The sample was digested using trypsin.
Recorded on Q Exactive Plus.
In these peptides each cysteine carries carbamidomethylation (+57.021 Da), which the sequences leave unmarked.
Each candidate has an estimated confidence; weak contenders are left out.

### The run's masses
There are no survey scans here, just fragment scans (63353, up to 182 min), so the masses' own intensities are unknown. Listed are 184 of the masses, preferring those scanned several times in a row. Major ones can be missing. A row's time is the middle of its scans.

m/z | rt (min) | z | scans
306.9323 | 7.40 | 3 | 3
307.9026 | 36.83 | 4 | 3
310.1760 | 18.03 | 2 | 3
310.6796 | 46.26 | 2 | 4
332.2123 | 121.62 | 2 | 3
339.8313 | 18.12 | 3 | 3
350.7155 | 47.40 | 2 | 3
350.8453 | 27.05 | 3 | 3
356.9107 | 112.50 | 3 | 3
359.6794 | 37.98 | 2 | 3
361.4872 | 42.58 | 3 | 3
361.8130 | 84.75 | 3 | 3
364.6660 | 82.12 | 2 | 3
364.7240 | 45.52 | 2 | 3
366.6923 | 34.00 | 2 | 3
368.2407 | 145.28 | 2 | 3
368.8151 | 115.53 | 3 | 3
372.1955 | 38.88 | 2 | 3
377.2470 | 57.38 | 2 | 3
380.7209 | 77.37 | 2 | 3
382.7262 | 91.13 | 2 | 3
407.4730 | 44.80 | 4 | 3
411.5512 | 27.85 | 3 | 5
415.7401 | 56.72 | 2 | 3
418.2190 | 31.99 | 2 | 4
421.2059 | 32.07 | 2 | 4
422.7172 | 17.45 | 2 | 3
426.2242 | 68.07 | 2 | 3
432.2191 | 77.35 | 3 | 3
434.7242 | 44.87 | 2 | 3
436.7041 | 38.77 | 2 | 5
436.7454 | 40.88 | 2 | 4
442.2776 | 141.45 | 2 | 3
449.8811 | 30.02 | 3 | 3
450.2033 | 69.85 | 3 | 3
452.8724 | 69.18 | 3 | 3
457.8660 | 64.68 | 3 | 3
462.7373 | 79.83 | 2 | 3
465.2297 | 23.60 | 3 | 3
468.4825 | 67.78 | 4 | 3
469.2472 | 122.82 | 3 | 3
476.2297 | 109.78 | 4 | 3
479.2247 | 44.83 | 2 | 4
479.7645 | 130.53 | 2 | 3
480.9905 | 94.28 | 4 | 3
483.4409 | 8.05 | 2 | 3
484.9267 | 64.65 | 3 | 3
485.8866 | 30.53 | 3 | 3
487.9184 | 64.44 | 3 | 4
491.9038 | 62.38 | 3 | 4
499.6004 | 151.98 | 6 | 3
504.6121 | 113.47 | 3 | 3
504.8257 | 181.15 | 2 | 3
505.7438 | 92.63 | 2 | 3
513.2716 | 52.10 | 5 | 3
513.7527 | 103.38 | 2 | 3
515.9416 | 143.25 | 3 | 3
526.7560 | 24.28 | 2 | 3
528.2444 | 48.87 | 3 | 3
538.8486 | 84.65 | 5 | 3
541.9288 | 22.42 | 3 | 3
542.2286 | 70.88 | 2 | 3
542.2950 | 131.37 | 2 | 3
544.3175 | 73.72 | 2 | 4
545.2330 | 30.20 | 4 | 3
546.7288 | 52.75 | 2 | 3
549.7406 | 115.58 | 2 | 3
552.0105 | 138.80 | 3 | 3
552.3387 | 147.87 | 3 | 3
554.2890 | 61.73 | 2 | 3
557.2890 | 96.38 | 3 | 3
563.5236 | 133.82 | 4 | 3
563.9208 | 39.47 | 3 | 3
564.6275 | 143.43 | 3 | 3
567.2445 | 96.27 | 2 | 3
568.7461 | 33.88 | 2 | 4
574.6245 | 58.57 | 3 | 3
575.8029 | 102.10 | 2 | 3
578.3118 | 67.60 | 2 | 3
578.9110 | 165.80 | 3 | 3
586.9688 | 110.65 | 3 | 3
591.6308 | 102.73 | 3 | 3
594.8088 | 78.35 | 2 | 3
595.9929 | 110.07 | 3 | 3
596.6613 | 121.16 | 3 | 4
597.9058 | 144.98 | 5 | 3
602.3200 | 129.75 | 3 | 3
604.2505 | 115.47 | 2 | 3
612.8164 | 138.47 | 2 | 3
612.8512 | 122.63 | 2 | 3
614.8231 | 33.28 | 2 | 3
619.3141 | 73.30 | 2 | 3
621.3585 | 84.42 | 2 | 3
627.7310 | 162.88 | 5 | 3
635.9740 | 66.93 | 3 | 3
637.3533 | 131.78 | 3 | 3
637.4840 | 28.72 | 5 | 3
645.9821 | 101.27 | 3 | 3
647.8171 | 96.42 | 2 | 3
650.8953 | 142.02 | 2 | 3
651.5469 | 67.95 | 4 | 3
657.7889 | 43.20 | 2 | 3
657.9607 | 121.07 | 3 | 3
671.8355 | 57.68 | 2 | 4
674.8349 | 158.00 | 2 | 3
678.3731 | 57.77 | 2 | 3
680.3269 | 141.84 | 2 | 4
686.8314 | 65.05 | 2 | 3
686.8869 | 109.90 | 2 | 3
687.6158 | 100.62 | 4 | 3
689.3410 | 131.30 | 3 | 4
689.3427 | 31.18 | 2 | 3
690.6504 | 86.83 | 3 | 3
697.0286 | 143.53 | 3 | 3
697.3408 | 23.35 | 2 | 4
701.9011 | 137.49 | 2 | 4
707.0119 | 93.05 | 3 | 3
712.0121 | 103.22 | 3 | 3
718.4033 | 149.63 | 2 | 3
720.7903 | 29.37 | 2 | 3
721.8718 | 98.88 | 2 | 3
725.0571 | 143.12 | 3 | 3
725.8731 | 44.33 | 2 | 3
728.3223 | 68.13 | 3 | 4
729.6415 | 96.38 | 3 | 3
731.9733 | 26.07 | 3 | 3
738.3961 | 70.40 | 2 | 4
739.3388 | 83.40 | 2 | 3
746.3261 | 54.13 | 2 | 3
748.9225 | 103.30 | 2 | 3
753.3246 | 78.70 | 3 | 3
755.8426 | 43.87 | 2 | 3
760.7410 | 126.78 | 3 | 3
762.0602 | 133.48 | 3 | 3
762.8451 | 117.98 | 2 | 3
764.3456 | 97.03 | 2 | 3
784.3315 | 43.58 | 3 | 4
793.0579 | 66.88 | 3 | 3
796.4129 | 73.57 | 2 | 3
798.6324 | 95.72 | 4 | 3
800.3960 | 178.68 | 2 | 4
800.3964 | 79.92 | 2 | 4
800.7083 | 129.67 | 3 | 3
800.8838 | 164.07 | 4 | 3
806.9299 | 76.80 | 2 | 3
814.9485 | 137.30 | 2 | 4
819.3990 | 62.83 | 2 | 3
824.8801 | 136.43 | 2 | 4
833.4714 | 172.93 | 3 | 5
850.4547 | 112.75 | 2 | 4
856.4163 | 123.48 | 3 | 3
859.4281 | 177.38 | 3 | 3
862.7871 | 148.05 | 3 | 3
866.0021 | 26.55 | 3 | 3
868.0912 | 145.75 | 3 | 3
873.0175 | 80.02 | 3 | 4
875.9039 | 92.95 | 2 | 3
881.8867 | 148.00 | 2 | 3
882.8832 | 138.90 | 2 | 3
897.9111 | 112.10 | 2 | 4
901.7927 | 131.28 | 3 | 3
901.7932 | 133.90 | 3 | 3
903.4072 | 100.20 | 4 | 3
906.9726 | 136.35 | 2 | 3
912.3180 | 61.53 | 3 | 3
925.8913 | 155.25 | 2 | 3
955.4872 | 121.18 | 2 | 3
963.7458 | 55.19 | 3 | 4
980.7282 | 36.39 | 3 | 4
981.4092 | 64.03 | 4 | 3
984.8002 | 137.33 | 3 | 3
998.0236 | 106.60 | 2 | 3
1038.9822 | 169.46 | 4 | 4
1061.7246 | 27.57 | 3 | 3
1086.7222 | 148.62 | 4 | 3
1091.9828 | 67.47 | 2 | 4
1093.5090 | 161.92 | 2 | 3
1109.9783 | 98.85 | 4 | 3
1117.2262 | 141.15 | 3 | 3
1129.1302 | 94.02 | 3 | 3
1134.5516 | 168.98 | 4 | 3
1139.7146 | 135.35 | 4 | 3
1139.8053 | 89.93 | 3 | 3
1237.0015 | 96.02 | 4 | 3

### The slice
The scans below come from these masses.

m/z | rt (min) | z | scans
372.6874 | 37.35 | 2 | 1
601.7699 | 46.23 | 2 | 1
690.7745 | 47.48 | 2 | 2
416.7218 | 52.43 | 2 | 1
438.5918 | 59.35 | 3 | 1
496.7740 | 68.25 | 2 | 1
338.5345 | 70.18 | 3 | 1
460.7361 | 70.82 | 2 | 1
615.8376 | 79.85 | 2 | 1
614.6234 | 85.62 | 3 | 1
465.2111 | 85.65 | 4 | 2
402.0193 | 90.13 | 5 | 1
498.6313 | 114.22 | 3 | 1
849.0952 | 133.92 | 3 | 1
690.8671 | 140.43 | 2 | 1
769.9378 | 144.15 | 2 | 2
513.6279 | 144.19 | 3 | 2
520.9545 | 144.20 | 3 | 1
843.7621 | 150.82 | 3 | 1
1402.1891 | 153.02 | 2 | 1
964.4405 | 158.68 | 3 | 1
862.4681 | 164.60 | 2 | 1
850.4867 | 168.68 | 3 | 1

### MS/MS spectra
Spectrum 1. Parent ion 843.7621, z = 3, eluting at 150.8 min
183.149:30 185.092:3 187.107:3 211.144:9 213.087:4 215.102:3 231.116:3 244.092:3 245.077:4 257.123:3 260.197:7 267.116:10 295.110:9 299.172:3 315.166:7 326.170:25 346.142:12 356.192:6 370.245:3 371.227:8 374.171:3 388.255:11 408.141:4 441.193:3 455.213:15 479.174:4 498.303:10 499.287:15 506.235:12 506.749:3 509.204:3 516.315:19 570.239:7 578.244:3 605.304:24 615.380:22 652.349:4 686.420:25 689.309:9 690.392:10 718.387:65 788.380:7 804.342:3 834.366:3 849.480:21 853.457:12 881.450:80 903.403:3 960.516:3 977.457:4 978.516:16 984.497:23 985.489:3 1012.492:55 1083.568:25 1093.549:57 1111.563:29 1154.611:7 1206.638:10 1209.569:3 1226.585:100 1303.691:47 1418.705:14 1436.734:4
Assigned peaks: y2 = 260.197 | y3 = 388.255 | y4 = 516.315 | y5 = 615.380 | y6 = 686.420 | y7 = 849.480 | y8 = 978.516 | y9 = 1093.549 | y10 = 1206.638 | y11 = 1303.691 | y11++ = 652.349 | y12 = 1418.705 | b4 = 506.235 | b5 = 605.304 | b6 = 718.387 | b7 = 881.450 | b8 = 1012.492 | b8++ = 506.749 | b9 = 1111.563 | b10 = 1226.585 | b12 = 1436.734 | y3-H2O = 370.245 | y3-NH3 = 371.227 | y4-H2O = 498.303 | y4-NH3 = 499.287 | y8-H2O = 960.516 | b10-NH3 = 1209.569 | a6 = 690.392 | a7 = 853.457 | a8 = 984.497 | a9 = 1083.568 | internal-PI-CO = 183.149 | internal-DP-CO = 185.092 | internal-VD-CO = 187.107 | internal-PI = 211.144 | internal-DP = 213.087 | internal-VD = 215.102 | internal-MV = 231.116 | internal-DE = 245.077 | internal-QQ = 257.123 | internal-YM-CO = 267.116 | internal-YM = 295.110 | internal-AVQ = 299.172 | internal-DPI = 326.170 | internal-MVD = 346.142 | internal-VQQ = 356.192 | internal-DEY = 408.141 | internal-PIDE = 455.213 | internal-DEYA = 479.174 | internal-YMVD = 509.204 | internal-PIDEYA = 689.309
Candidates, best first: {"RGYEVIYMVDPIDEYAVQQLK": "almost certain, 99%"}

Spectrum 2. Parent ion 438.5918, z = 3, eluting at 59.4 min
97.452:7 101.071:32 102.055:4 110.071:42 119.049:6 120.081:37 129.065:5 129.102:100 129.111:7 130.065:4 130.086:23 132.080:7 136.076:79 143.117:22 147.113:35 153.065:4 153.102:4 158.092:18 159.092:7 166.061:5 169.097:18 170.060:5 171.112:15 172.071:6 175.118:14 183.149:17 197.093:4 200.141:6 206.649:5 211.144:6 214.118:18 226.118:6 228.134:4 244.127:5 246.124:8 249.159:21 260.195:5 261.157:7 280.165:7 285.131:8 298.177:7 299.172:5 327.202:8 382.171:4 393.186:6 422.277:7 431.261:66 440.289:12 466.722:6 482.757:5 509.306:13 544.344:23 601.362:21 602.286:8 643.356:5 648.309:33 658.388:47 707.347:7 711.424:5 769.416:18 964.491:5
Assigned peaks: y1 = 147.113 | y2 = 260.195 | y4 = 431.261 | y5 = 544.344 | y6 = 601.362 | y7 = 658.388 | b3 = 327.202 | b4 = 440.289 | b8 = 769.416 | y1-H2O = 129.102 | y1-NH3 = 130.086 | b4-H2O = 422.277 | b5-H2O = 509.306 | internal-GGI = 228.134 | internal-PLS-H2O = 280.165 | internal-PLS = 298.177 | imm(Q) = 101.071
Candidates, best first: {"KTPLSQGGIGNIK selected as M+1": "almost certain, 99%"}

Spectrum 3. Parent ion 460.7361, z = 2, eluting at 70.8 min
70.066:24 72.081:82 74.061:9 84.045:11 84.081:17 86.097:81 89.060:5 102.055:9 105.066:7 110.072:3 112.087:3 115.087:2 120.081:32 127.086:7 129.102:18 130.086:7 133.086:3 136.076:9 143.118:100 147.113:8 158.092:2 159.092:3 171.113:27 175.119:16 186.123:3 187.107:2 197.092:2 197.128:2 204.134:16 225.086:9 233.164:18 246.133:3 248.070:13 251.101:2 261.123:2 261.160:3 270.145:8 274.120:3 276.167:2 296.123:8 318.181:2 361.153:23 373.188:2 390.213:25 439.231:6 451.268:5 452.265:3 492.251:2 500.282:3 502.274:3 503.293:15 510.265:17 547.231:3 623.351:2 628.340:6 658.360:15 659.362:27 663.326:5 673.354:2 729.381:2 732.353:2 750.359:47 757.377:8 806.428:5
Assigned peaks: y1 = 147.113 | y2 = 204.134 | y3 = 390.213 | y4 = 503.293 | y5 = 663.326 | y6 = 750.359 | b2 = 171.113 | y1-H2O = 129.102 | y1-NH3 = 130.086 | y2-H2O = 186.123 | y2-NH3 = 187.107 | y3-NH3 = 373.188 | y6-H2O = 732.353 | a2 = 143.118 | internal-SC = 248.070 | internal-CL = 274.120 | internal-SCL = 361.153 | internal-SCLW = 547.231 | imm(V) = 72.081 | imm(K-NH3) = 84.081 | imm(L/I) = 86.097 | imm(W) = 159.092
Candidates, best first: {"AVSCLWGK": "almost certain, 99%"}

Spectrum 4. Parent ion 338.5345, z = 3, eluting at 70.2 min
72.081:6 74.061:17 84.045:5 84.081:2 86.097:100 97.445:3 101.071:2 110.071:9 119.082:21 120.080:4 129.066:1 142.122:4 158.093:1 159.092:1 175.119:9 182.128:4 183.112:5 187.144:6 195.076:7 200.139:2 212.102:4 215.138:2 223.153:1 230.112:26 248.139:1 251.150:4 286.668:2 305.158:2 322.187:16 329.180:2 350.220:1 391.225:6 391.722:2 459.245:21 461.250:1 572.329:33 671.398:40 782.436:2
Assigned peaks: y1 = 175.119 | y2 = 322.187 | y3 = 459.245 | y4 = 572.329 | y4++ = 286.668 | y5 = 671.398 | b2 = 215.138 | y1-NH3 = 158.093 | y2-NH3 = 305.158 | y6-NH3 = 782.436 | y6-NH3++ = 391.722 | a2 = 187.144 | internal-TQ-H2O = 212.102 | internal-LH-CO = 223.153 | internal-TQ = 230.112 | internal-LH = 251.150 | internal-TQV = 329.180 | internal-VLH = 350.220 | imm(V) = 72.081 | imm(T) = 74.061 | imm(Q-NH3) = 84.045 | imm(L/I) = 86.097 | imm(Q) = 101.071 | imm(H) = 110.071 | imm(F) = 120.080
Candidates, best first: {"ITQVLHFR": "almost certain, 99%"}

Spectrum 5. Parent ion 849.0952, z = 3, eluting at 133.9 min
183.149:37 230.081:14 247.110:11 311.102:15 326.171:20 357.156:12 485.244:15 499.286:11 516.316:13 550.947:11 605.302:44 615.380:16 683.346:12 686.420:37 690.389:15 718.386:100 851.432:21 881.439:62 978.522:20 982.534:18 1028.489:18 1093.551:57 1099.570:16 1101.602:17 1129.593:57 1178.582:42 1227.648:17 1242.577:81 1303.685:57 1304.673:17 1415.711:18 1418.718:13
Compared with scan 1, this peptide measures about 16.00 Da heavier. The peaks in common include scan 1's b7, y4, y5, y6, y8, y9, y11 and y12. Moved by the same mass: scan 1's b8 to 1028.489, b10 to 1242.577.
Assigned peaks: y4 = 516.316 | y5 = 615.380 | y6 = 686.420 | y8 = 978.522 | y9 = 1093.551 | y11 = 1303.685 | y12 = 1418.718 | b5 = 605.302 | b6 = 718.386 | b7 = 881.439 | b8 = 1028.489 | b10 = 1242.577 | y4-NH3 = 499.286 | b10-CH4SO = 1178.582 | a6 = 690.389 | internal-M[+15.9949]V = 247.110 | internal-DPI = 326.171
Candidates, best first: {"RGYEVIYM[+15.9949]VDPIDEYAVQQLK": "almost certain, 99%"}

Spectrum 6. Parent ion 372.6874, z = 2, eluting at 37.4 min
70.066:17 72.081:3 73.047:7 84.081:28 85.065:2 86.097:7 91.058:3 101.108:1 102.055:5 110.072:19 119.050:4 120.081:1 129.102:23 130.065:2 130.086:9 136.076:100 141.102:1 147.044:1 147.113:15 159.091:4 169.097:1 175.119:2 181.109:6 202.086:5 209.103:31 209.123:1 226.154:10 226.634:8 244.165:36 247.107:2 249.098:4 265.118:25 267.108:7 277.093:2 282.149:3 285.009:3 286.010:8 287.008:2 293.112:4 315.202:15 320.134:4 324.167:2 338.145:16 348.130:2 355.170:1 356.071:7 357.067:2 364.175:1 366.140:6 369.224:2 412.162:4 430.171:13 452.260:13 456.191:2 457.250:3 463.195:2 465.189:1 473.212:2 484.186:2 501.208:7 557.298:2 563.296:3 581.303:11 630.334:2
Assigned peaks: y1 = 147.113 | y2 = 244.165 | y3 = 315.202 | b4 = 430.171 | b5 = 501.208 | y1-H2O = 129.102 | y1-NH3 = 130.086 | y2-H2O = 226.154 | b4-H2O = 412.162 | a5 = 473.212 | p-NH3++ = 364.175 | imm(P) = 70.066 | imm(K-NH3) = 84.081 | imm(K) = 101.108 | imm(W) = 159.091
Candidates, best first: {"AGWDAPK": "more likely than not, 75%"}

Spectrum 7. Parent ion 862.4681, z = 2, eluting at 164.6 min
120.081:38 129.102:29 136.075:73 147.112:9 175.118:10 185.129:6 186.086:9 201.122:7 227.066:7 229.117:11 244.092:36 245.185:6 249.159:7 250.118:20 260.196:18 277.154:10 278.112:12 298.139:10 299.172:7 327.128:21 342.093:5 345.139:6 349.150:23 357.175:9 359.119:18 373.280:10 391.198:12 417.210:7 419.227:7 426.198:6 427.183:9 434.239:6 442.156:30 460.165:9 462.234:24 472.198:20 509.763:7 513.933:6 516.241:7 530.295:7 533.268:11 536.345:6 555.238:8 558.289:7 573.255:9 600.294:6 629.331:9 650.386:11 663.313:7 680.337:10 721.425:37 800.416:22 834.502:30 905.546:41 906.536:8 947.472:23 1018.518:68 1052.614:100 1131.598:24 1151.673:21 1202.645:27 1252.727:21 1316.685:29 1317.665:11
Assigned peaks: -
Candidates, best first: not identified

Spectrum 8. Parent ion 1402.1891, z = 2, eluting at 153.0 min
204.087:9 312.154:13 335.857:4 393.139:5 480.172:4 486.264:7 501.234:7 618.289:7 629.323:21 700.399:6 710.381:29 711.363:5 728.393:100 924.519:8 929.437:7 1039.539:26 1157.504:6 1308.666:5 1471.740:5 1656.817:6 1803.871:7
Assigned peaks: b5 = 501.234 | b6 = 629.323 | b7 = 728.393 | b9 = 924.519 | b10 = 1039.539 | b13 = 1308.666 | b14 = 1471.740 | b16 = 1656.817 | b17 = 1803.871 | b7-H2O = 710.381 | b7-NH3 = 711.363 | a7 = 700.399 | internal-PVD = 312.154 | internal-YGGD = 393.139 | internal-PATYGQ = 618.289
Candidates, best first: {"IEGSNKVPVDPATYGQFYGGDSYIIL": "highly likely, 90%"}

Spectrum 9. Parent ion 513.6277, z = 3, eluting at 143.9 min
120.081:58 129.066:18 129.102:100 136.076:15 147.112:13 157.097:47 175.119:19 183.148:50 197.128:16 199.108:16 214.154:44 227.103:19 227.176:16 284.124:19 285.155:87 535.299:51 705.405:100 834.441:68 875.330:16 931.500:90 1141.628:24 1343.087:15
Assigned peaks: y1 = 175.119 | y4 = 535.299 | y6 = 705.405 | y7 = 834.441 | y8 = 931.500 | y10 = 1141.628 | b2 = 157.097 | b3 = 285.155 | a2 = 129.102 | internal-PE-CO = 199.108 | internal-PE = 227.103 | internal-PEG = 284.124 | imm(F) = 120.081
Candidates, best first: {"GVQIPLPEGINFVR": "almost certain, 99%"}

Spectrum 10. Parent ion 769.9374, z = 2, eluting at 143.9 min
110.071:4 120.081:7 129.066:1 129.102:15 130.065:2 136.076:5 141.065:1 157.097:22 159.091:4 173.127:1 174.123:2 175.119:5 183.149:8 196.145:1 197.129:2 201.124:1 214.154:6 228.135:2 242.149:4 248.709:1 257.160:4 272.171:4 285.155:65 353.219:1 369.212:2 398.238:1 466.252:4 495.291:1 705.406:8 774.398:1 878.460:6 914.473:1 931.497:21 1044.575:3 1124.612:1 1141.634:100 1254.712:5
The same neutral mass as scan 9, in a different charge state and at about the same time. The peaks in common include that scan's b2, b3, y1, y6, y8 and y10.
Assigned peaks: y1 = 175.119 | y6 = 705.406 | y8 = 931.497 | y8++ = 466.252 | y9 = 1044.575 | y10 = 1141.634 | y11 = 1254.712 | b2 = 157.097 | b3 = 285.155 | b4 = 398.238 | b5 = 495.291 | y8-NH3 = 914.473 | y10-NH3 = 1124.612 | a2 = 129.102 | a3 = 257.160 | internal-QI-CO = 214.154 | internal-VQ = 228.135 | internal-QI = 242.149 | imm(F) = 120.081
Candidates, best first: {"GVQIPLPEGINFVR": "almost certain, 99%"}

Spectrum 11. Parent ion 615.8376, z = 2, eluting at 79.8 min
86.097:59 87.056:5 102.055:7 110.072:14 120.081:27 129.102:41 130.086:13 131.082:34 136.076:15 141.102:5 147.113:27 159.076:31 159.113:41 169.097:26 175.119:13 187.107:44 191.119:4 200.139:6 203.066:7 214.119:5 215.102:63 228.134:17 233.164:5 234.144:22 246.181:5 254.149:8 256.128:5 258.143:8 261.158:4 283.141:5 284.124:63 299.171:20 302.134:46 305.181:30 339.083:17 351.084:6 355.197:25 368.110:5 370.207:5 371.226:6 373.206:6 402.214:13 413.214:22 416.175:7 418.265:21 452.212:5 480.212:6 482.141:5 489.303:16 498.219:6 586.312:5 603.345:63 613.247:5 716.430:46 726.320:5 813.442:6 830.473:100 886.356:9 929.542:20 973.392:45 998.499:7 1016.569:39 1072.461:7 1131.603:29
Assigned peaks: y1 = 147.113 | y2 = 234.144 | y3 = 305.181 | y4 = 418.265 | y5 = 489.303 | y6 = 603.345 | y7 = 716.430 | y8 = 830.473 | y9 = 929.542 | y10 = 1016.569 | y11 = 1131.603 | b2 = 215.102 | b3 = 302.134 | y1-H2O = 129.102 | y1-NH3 = 130.086 | y8-NH3 = 813.442 | b3-H2O = 284.124 | b5-NH3 = 498.219 | a2 = 187.107 | internal-AS-CO = 131.082 | internal-AS = 159.076 | internal-NI-CO = 200.139 | internal-DS = 203.066 | internal-VN = 214.119 | internal-NI = 228.134 | internal-INA = 299.171 | internal-NALA = 370.207 | internal-NINA = 413.214 | internal-DSVN = 416.175 | imm(L/I) = 86.097 | imm(N) = 87.056
Candidates, best first: {"VDSVNINALASK": "almost certain, 99%"}

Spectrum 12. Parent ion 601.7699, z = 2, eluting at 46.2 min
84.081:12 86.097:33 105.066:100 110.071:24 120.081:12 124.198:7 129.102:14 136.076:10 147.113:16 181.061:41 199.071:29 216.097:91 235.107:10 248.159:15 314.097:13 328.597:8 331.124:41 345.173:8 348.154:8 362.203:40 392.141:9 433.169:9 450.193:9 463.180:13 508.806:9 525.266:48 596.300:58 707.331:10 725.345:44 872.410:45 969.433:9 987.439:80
Assigned peaks: y1 = 147.113 | y2 = 248.159 | y3 = 362.203 | y4 = 525.266 | y5 = 596.300 | y6 = 725.345 | y7 = 872.410 | y8 = 987.439 | b2 = 216.097 | b3 = 331.124 | y1-H2O = 129.102 | y3-NH3 = 345.173 | y6-H2O = 707.331 | y8-H2O = 969.433 | b2-NH3 = 199.071 | b3-NH3 = 314.097 | internal-AY = 235.107 | internal-FEA = 348.154 | internal-DFEA = 463.180 | imm(K-NH3) = 84.081 | imm(F) = 120.081 | imm(Y) = 136.076
Candidates, best first: {"SQDFEAYNTK": "almost certain, 99%"}

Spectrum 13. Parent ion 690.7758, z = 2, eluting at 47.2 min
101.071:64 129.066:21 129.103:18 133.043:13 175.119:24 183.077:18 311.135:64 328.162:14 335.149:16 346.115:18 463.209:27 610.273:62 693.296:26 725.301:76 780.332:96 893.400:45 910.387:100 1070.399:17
Assigned peaks: y1 = 175.119 | y2 = 335.149 | y3 = 463.209 | y4 = 610.273 | y5 = 725.301 | y7 = 910.387 | y8 = 1070.399 | b2 = 183.077 | b3 = 311.135 | internal-QCG = 346.115 | imm(Q) = 101.071 | imm(C(cam)) = 133.043
Candidates, best first: {"[-17.0265]-QAQCGQDFQCR": "almost certain, 99%"}

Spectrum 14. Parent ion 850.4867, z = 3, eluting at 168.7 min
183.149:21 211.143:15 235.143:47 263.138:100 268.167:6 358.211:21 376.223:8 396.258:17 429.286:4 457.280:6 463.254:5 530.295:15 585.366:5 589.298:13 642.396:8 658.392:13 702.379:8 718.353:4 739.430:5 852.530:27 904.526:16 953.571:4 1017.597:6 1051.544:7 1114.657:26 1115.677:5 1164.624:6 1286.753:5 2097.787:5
Assigned peaks: y5 = 530.295 | y6 = 658.392 | y8 = 904.526 | y10 = 1114.657 | y12 = 1286.753 | b2 = 263.138 | b3 = 376.223 | b4 = 463.254 | b9 = 1051.544 | b10 = 1164.624 | b3-H2O = 358.211 | a2 = 235.143 | internal-PL-CO = 183.149 | internal-PL = 211.143 | internal-PGI = 268.167 | internal-KPGI = 396.258 | internal-PLFV = 457.280 | internal-PYTLN = 589.298 | internal-PYTLNL = 702.379
Candidates, best first: {"YVLSPYTLNLVATPLFVKPGIPF": "almost certain, 99%"}

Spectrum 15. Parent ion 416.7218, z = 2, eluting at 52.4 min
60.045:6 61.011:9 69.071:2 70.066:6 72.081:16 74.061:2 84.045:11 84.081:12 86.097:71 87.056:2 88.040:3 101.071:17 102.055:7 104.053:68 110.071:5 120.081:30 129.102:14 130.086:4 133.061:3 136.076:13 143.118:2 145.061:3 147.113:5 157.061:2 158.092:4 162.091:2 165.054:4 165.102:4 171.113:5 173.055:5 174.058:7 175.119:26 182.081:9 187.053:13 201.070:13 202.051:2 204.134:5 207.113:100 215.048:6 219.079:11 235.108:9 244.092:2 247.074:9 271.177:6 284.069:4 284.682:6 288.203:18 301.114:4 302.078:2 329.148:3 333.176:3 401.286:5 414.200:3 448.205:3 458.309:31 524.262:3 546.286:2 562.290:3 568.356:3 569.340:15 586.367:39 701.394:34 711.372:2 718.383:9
Assigned peaks: y1 = 175.119 | y2 = 288.203 | y3 = 401.286 | y4 = 458.309 | y5 = 586.367 | y6 = 701.394 | b2 = 247.074 | y1-NH3 = 158.092 | y2-NH3 = 271.177 | y5-NH3 = 569.340 | a2 = 219.079 | internal-GI-CO = 143.118 | internal-GI = 171.113 | internal-DQ = 244.092 | internal-DQG = 301.114 | internal-DQGI = 414.200 | imm(Q-NH3) = 84.045 | imm(L/I) = 86.097 | imm(D) = 88.040 | imm(Q) = 101.071 | imm(M) = 104.053
Candidates, best first: {"MDQGILR": "almost certain, 99%"}

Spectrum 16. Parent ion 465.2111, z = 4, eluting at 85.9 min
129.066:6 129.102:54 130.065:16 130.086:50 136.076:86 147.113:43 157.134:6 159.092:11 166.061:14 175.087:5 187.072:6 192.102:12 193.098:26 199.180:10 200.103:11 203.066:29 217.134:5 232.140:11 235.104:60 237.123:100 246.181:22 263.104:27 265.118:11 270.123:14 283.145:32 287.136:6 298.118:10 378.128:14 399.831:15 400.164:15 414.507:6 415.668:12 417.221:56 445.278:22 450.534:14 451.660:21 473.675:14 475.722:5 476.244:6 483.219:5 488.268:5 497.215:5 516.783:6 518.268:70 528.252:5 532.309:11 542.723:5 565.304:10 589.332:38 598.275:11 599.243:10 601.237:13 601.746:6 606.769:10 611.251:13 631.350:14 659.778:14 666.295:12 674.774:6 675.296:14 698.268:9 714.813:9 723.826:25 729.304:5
Assigned peaks: y1 = 147.113 | y2 = 246.181 | y4 = 445.278 | y5 = 532.309 | y6 = 589.332 | y11++ = 606.769 | y12++ = 675.296 | y12+++ = 450.534 | y13++ = 723.826 | b2 = 265.118 | b7++ = 473.675 | y1-H2O = 129.102 | y1-NH3 = 130.086 | y12-H2O++ = 666.295 | a2 = 237.123 | internal-AQ = 200.103 | internal-SAQ = 287.136 | imm(Y) = 136.076
Candidates, best first: {"TYFPHFDVSHGSAQVK + a calcium ion in place of two protons (+37.947 Da) (site open)": "highly likely, 90%"}

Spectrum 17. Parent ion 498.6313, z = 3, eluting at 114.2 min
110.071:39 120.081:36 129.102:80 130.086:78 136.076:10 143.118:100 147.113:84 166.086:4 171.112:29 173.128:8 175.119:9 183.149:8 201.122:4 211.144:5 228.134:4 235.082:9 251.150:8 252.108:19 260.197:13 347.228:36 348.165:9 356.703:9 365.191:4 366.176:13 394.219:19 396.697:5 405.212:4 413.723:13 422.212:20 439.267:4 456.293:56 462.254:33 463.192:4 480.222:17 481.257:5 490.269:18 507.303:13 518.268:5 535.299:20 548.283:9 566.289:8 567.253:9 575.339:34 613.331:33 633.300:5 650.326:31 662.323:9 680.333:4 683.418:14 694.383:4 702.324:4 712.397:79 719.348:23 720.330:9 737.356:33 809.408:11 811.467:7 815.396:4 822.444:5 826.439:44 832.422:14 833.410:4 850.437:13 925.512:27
Assigned peaks: y1 = 175.119 | y4 = 456.293 | y6 = 683.418 | b5 = 613.331 | b6 = 712.397 | b6++ = 356.703 | b7 = 811.467 | b8 = 925.512 | y4-NH3 = 439.267 | b6-H2O = 694.383
Candidates, best first: {"LRDLDVVNIPLAR": "almost certain, 99%"}

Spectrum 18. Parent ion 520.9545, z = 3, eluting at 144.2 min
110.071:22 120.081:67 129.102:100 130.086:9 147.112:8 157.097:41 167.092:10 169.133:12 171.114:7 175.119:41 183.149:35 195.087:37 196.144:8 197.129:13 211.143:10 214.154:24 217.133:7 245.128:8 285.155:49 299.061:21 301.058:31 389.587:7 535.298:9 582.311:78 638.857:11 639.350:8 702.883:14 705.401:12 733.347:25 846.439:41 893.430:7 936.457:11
Assigned peaks: y1 = 175.119 | y4 = 535.298 | y6 = 705.401 | y10++ = 582.311 | y11++ = 638.857 | y12++ = 702.883 | b2 = 157.097 | b3 = 285.155 | y8-NH3 = 936.457 | a2 = 129.102 | internal-GI = 171.114 | internal-IP-CO = 183.149 | internal-IP = 211.143 | imm(F) = 120.081
Candidates, best first: {"GVQIPLPEGINFVR with a sodium ion in place of a proton (+21.982 Da) (unlocalised)": "about even, 40%"}

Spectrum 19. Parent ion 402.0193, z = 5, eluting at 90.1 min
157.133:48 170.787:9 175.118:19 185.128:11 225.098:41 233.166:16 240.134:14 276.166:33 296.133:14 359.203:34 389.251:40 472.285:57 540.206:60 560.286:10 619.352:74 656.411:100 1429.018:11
Assigned peaks: y1 = 175.118 | y2 = 276.166 | y3 = 389.251 | y6 = 656.411 | b2 = 225.098 | b3 = 296.133 | b5 = 540.206
Candidates, best first: {"SHAEDLGNLEGVKPAVLTR": "highly likely, 90%"}

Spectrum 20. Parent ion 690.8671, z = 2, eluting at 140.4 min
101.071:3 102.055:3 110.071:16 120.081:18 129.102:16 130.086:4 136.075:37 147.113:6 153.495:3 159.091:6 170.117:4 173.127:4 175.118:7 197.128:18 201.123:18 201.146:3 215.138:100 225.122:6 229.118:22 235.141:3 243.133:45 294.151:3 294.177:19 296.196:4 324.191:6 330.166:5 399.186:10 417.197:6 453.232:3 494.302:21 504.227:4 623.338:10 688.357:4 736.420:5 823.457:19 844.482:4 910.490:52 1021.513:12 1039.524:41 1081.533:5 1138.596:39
Assigned peaks: y1 = 147.113 | y2 = 294.177 | y4 = 494.302 | y5 = 623.338 | y6 = 736.420 | y7 = 823.457 | y8 = 910.490 | y9 = 1039.524 | y10 = 1138.596 | b2 = 243.133 | y1-H2O = 129.102 | y1-NH3 = 130.086 | y9-H2O = 1021.513 | b2-H2O = 225.122 | b3-H2O = 324.191 | b4-H2O = 453.232 | a1 = 102.055 | a2 = 215.138 | internal-SL-CO = 173.127 | internal-SL = 201.123 | internal-VE = 229.118 | internal-SLE = 330.166 | internal-ESSL = 417.197 | imm(F) = 120.081
Candidates, best first: {"EIVESSLESIFK": "almost certain, 99%"}

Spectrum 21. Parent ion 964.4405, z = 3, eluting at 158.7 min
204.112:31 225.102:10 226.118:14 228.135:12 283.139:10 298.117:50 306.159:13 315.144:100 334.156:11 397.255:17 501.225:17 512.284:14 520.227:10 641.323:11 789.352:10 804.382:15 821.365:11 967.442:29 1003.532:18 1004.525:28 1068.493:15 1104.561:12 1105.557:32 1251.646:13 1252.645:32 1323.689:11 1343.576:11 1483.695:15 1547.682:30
Assigned peaks: y3 = 397.255 | y4 = 512.284 | y5 = 641.323 | y6 = 804.382 | y7 = 967.442 | y8 = 1068.493 | y10 = 1343.576 | y12 = 1547.682 | b2 = 315.144 | b3 = 501.225 | b2-NH3 = 298.117 | internal-PGA = 226.118 | internal-VQ = 228.135 | internal-GPGA = 283.139 | internal-WF-CO = 306.159 | internal-WF = 334.156
Candidates, best first: {"WQWFWGPGAVQGFM[+15.9949]QTYYEDHLK selected as M+1": "highly likely, 85%"}

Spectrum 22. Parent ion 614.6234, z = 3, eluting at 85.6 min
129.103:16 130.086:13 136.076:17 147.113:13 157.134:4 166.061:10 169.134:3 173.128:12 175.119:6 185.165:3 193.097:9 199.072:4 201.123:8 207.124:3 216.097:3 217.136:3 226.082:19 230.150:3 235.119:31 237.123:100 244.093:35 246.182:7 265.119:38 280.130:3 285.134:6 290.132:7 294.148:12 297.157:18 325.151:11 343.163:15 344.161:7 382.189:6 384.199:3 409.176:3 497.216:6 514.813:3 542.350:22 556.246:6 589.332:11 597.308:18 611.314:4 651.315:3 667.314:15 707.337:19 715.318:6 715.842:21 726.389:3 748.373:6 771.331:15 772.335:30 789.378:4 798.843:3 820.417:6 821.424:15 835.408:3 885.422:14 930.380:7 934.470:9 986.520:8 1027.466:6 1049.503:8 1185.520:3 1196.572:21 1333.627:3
Against scan 16, the neutral mass is about 15.97 Da lighter. The peaks in common include scan 16's b2, y1, y2 and y6. Shifted by that mass, divided by the ion's charge: that scan's y12++ to 667.314, y13++ to 715.842.
Assigned peaks: y1 = 147.113 | y2 = 246.182 | y6 = 589.332 | y7 = 726.389 | y10 = 1049.503 | y11 = 1196.572 | y12 = 1333.627 | y12++ = 667.314 | y13++ = 715.842 | y14++ = 789.378 | b2 = 265.119 | b7 = 930.380 | b14++ = 798.843 | y1-H2O = 129.103 | y1-NH3 = 130.086 | y13-NH3++ = 707.337 | a2 = 237.123 | internal-PH-CO = 207.124 | internal-GSA = 216.097 | internal-PH = 235.119 | internal-HF = 285.134 | internal-FPH = 382.189 | imm(Y) = 136.076
Candidates, best first: {"TYFPHFDVSHGSAQVK and a sodium ion in place of a proton (+21.982 Da), position not fixed by the fragments": "highly likely, 90%"}

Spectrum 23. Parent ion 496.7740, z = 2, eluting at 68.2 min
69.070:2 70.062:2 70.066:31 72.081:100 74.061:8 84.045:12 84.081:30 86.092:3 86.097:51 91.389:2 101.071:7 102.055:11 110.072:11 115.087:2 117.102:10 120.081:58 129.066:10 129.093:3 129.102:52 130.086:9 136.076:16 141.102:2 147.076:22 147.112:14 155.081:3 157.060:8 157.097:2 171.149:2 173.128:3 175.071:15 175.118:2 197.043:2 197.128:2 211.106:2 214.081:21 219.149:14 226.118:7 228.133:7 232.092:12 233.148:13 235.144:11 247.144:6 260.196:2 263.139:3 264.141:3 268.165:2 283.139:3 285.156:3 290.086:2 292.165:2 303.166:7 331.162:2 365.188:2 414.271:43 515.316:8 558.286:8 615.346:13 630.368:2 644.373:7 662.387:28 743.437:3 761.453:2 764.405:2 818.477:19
Assigned peaks: y1 = 147.112 | y2 = 260.196 | y4 = 414.271 | y5 = 515.316 | y6 = 662.387 | y7 = 761.453 | y8 = 818.477 | b2 = 175.071 | b3 = 232.092 | b4 = 331.162 | y1-H2O = 129.102 | y1-NH3 = 130.086 | y6-H2O = 644.373 | y7-H2O = 743.437 | b2-H2O = 157.060 | b3-H2O = 214.081 | a2 = 147.076 | a4 = 303.166 | internal-PG = 155.081 | internal-GV = 157.097 | internal-VF-CO = 219.149 | internal-VF = 247.144 | internal-PGI = 268.165 | imm(P) = 70.066 | imm(V) = 72.081 | imm(T) = 74.061 | imm(K-NH3) = 84.081 | imm(L/I) = 86.097 | imm(F) = 120.081
Candidates, best first: {"SSGVFTPGIK": "almost certain, 99%"}

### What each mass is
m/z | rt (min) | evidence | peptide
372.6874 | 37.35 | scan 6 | AGWDAPK (uncertain)
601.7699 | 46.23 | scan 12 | SQDFEAYNTK
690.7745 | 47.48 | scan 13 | [-17.0265]-QAQCGQDFQCR
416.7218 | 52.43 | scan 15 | MDQGILR
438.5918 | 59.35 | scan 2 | KTPLSQGGIGNIK selected as M+1
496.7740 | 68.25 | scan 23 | SSGVFTPGIK
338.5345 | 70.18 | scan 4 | ITQVLHFR
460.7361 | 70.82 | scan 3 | AVSCLWGK
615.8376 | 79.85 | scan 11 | VDSVNINALASK
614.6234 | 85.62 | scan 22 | TYFPHFDVSHGSAQVK, carrying a sodium ion in place of a proton (+21.982 Da) at an undetermined site
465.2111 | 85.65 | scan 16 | TYFPHFDVSHGSAQVK with a calcium ion in place of two protons (+37.947 Da); the site is not settled
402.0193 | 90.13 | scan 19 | SHAEDLGNLEGVKPAVLTR
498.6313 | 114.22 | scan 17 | LRDLDVVNIPLAR
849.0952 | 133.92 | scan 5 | RGYEVIYM[+15.9949]VDPIDEYAVQQLK
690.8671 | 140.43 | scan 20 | EIVESSLESIFK
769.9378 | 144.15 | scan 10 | GVQIPLPEGINFVR
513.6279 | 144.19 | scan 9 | GVQIPLPEGINFVR
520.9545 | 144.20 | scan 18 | GVQIPLPEGINFVR, carrying a sodium ion in place of a proton (+21.982 Da) at an undetermined site (only a guess)
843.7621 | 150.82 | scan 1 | RGYEVIYMVDPIDEYAVQQLK
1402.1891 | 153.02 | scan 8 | IEGSNKVPVDPATYGQFYGGDSYIIL
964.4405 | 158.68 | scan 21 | WQWFWGPGAVQGFM[+15.9949]QTYYEDHLK selected as M+1
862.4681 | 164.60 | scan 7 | unlabelled
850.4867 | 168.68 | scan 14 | YVLSPYTLNLVATPLFVKPGIPF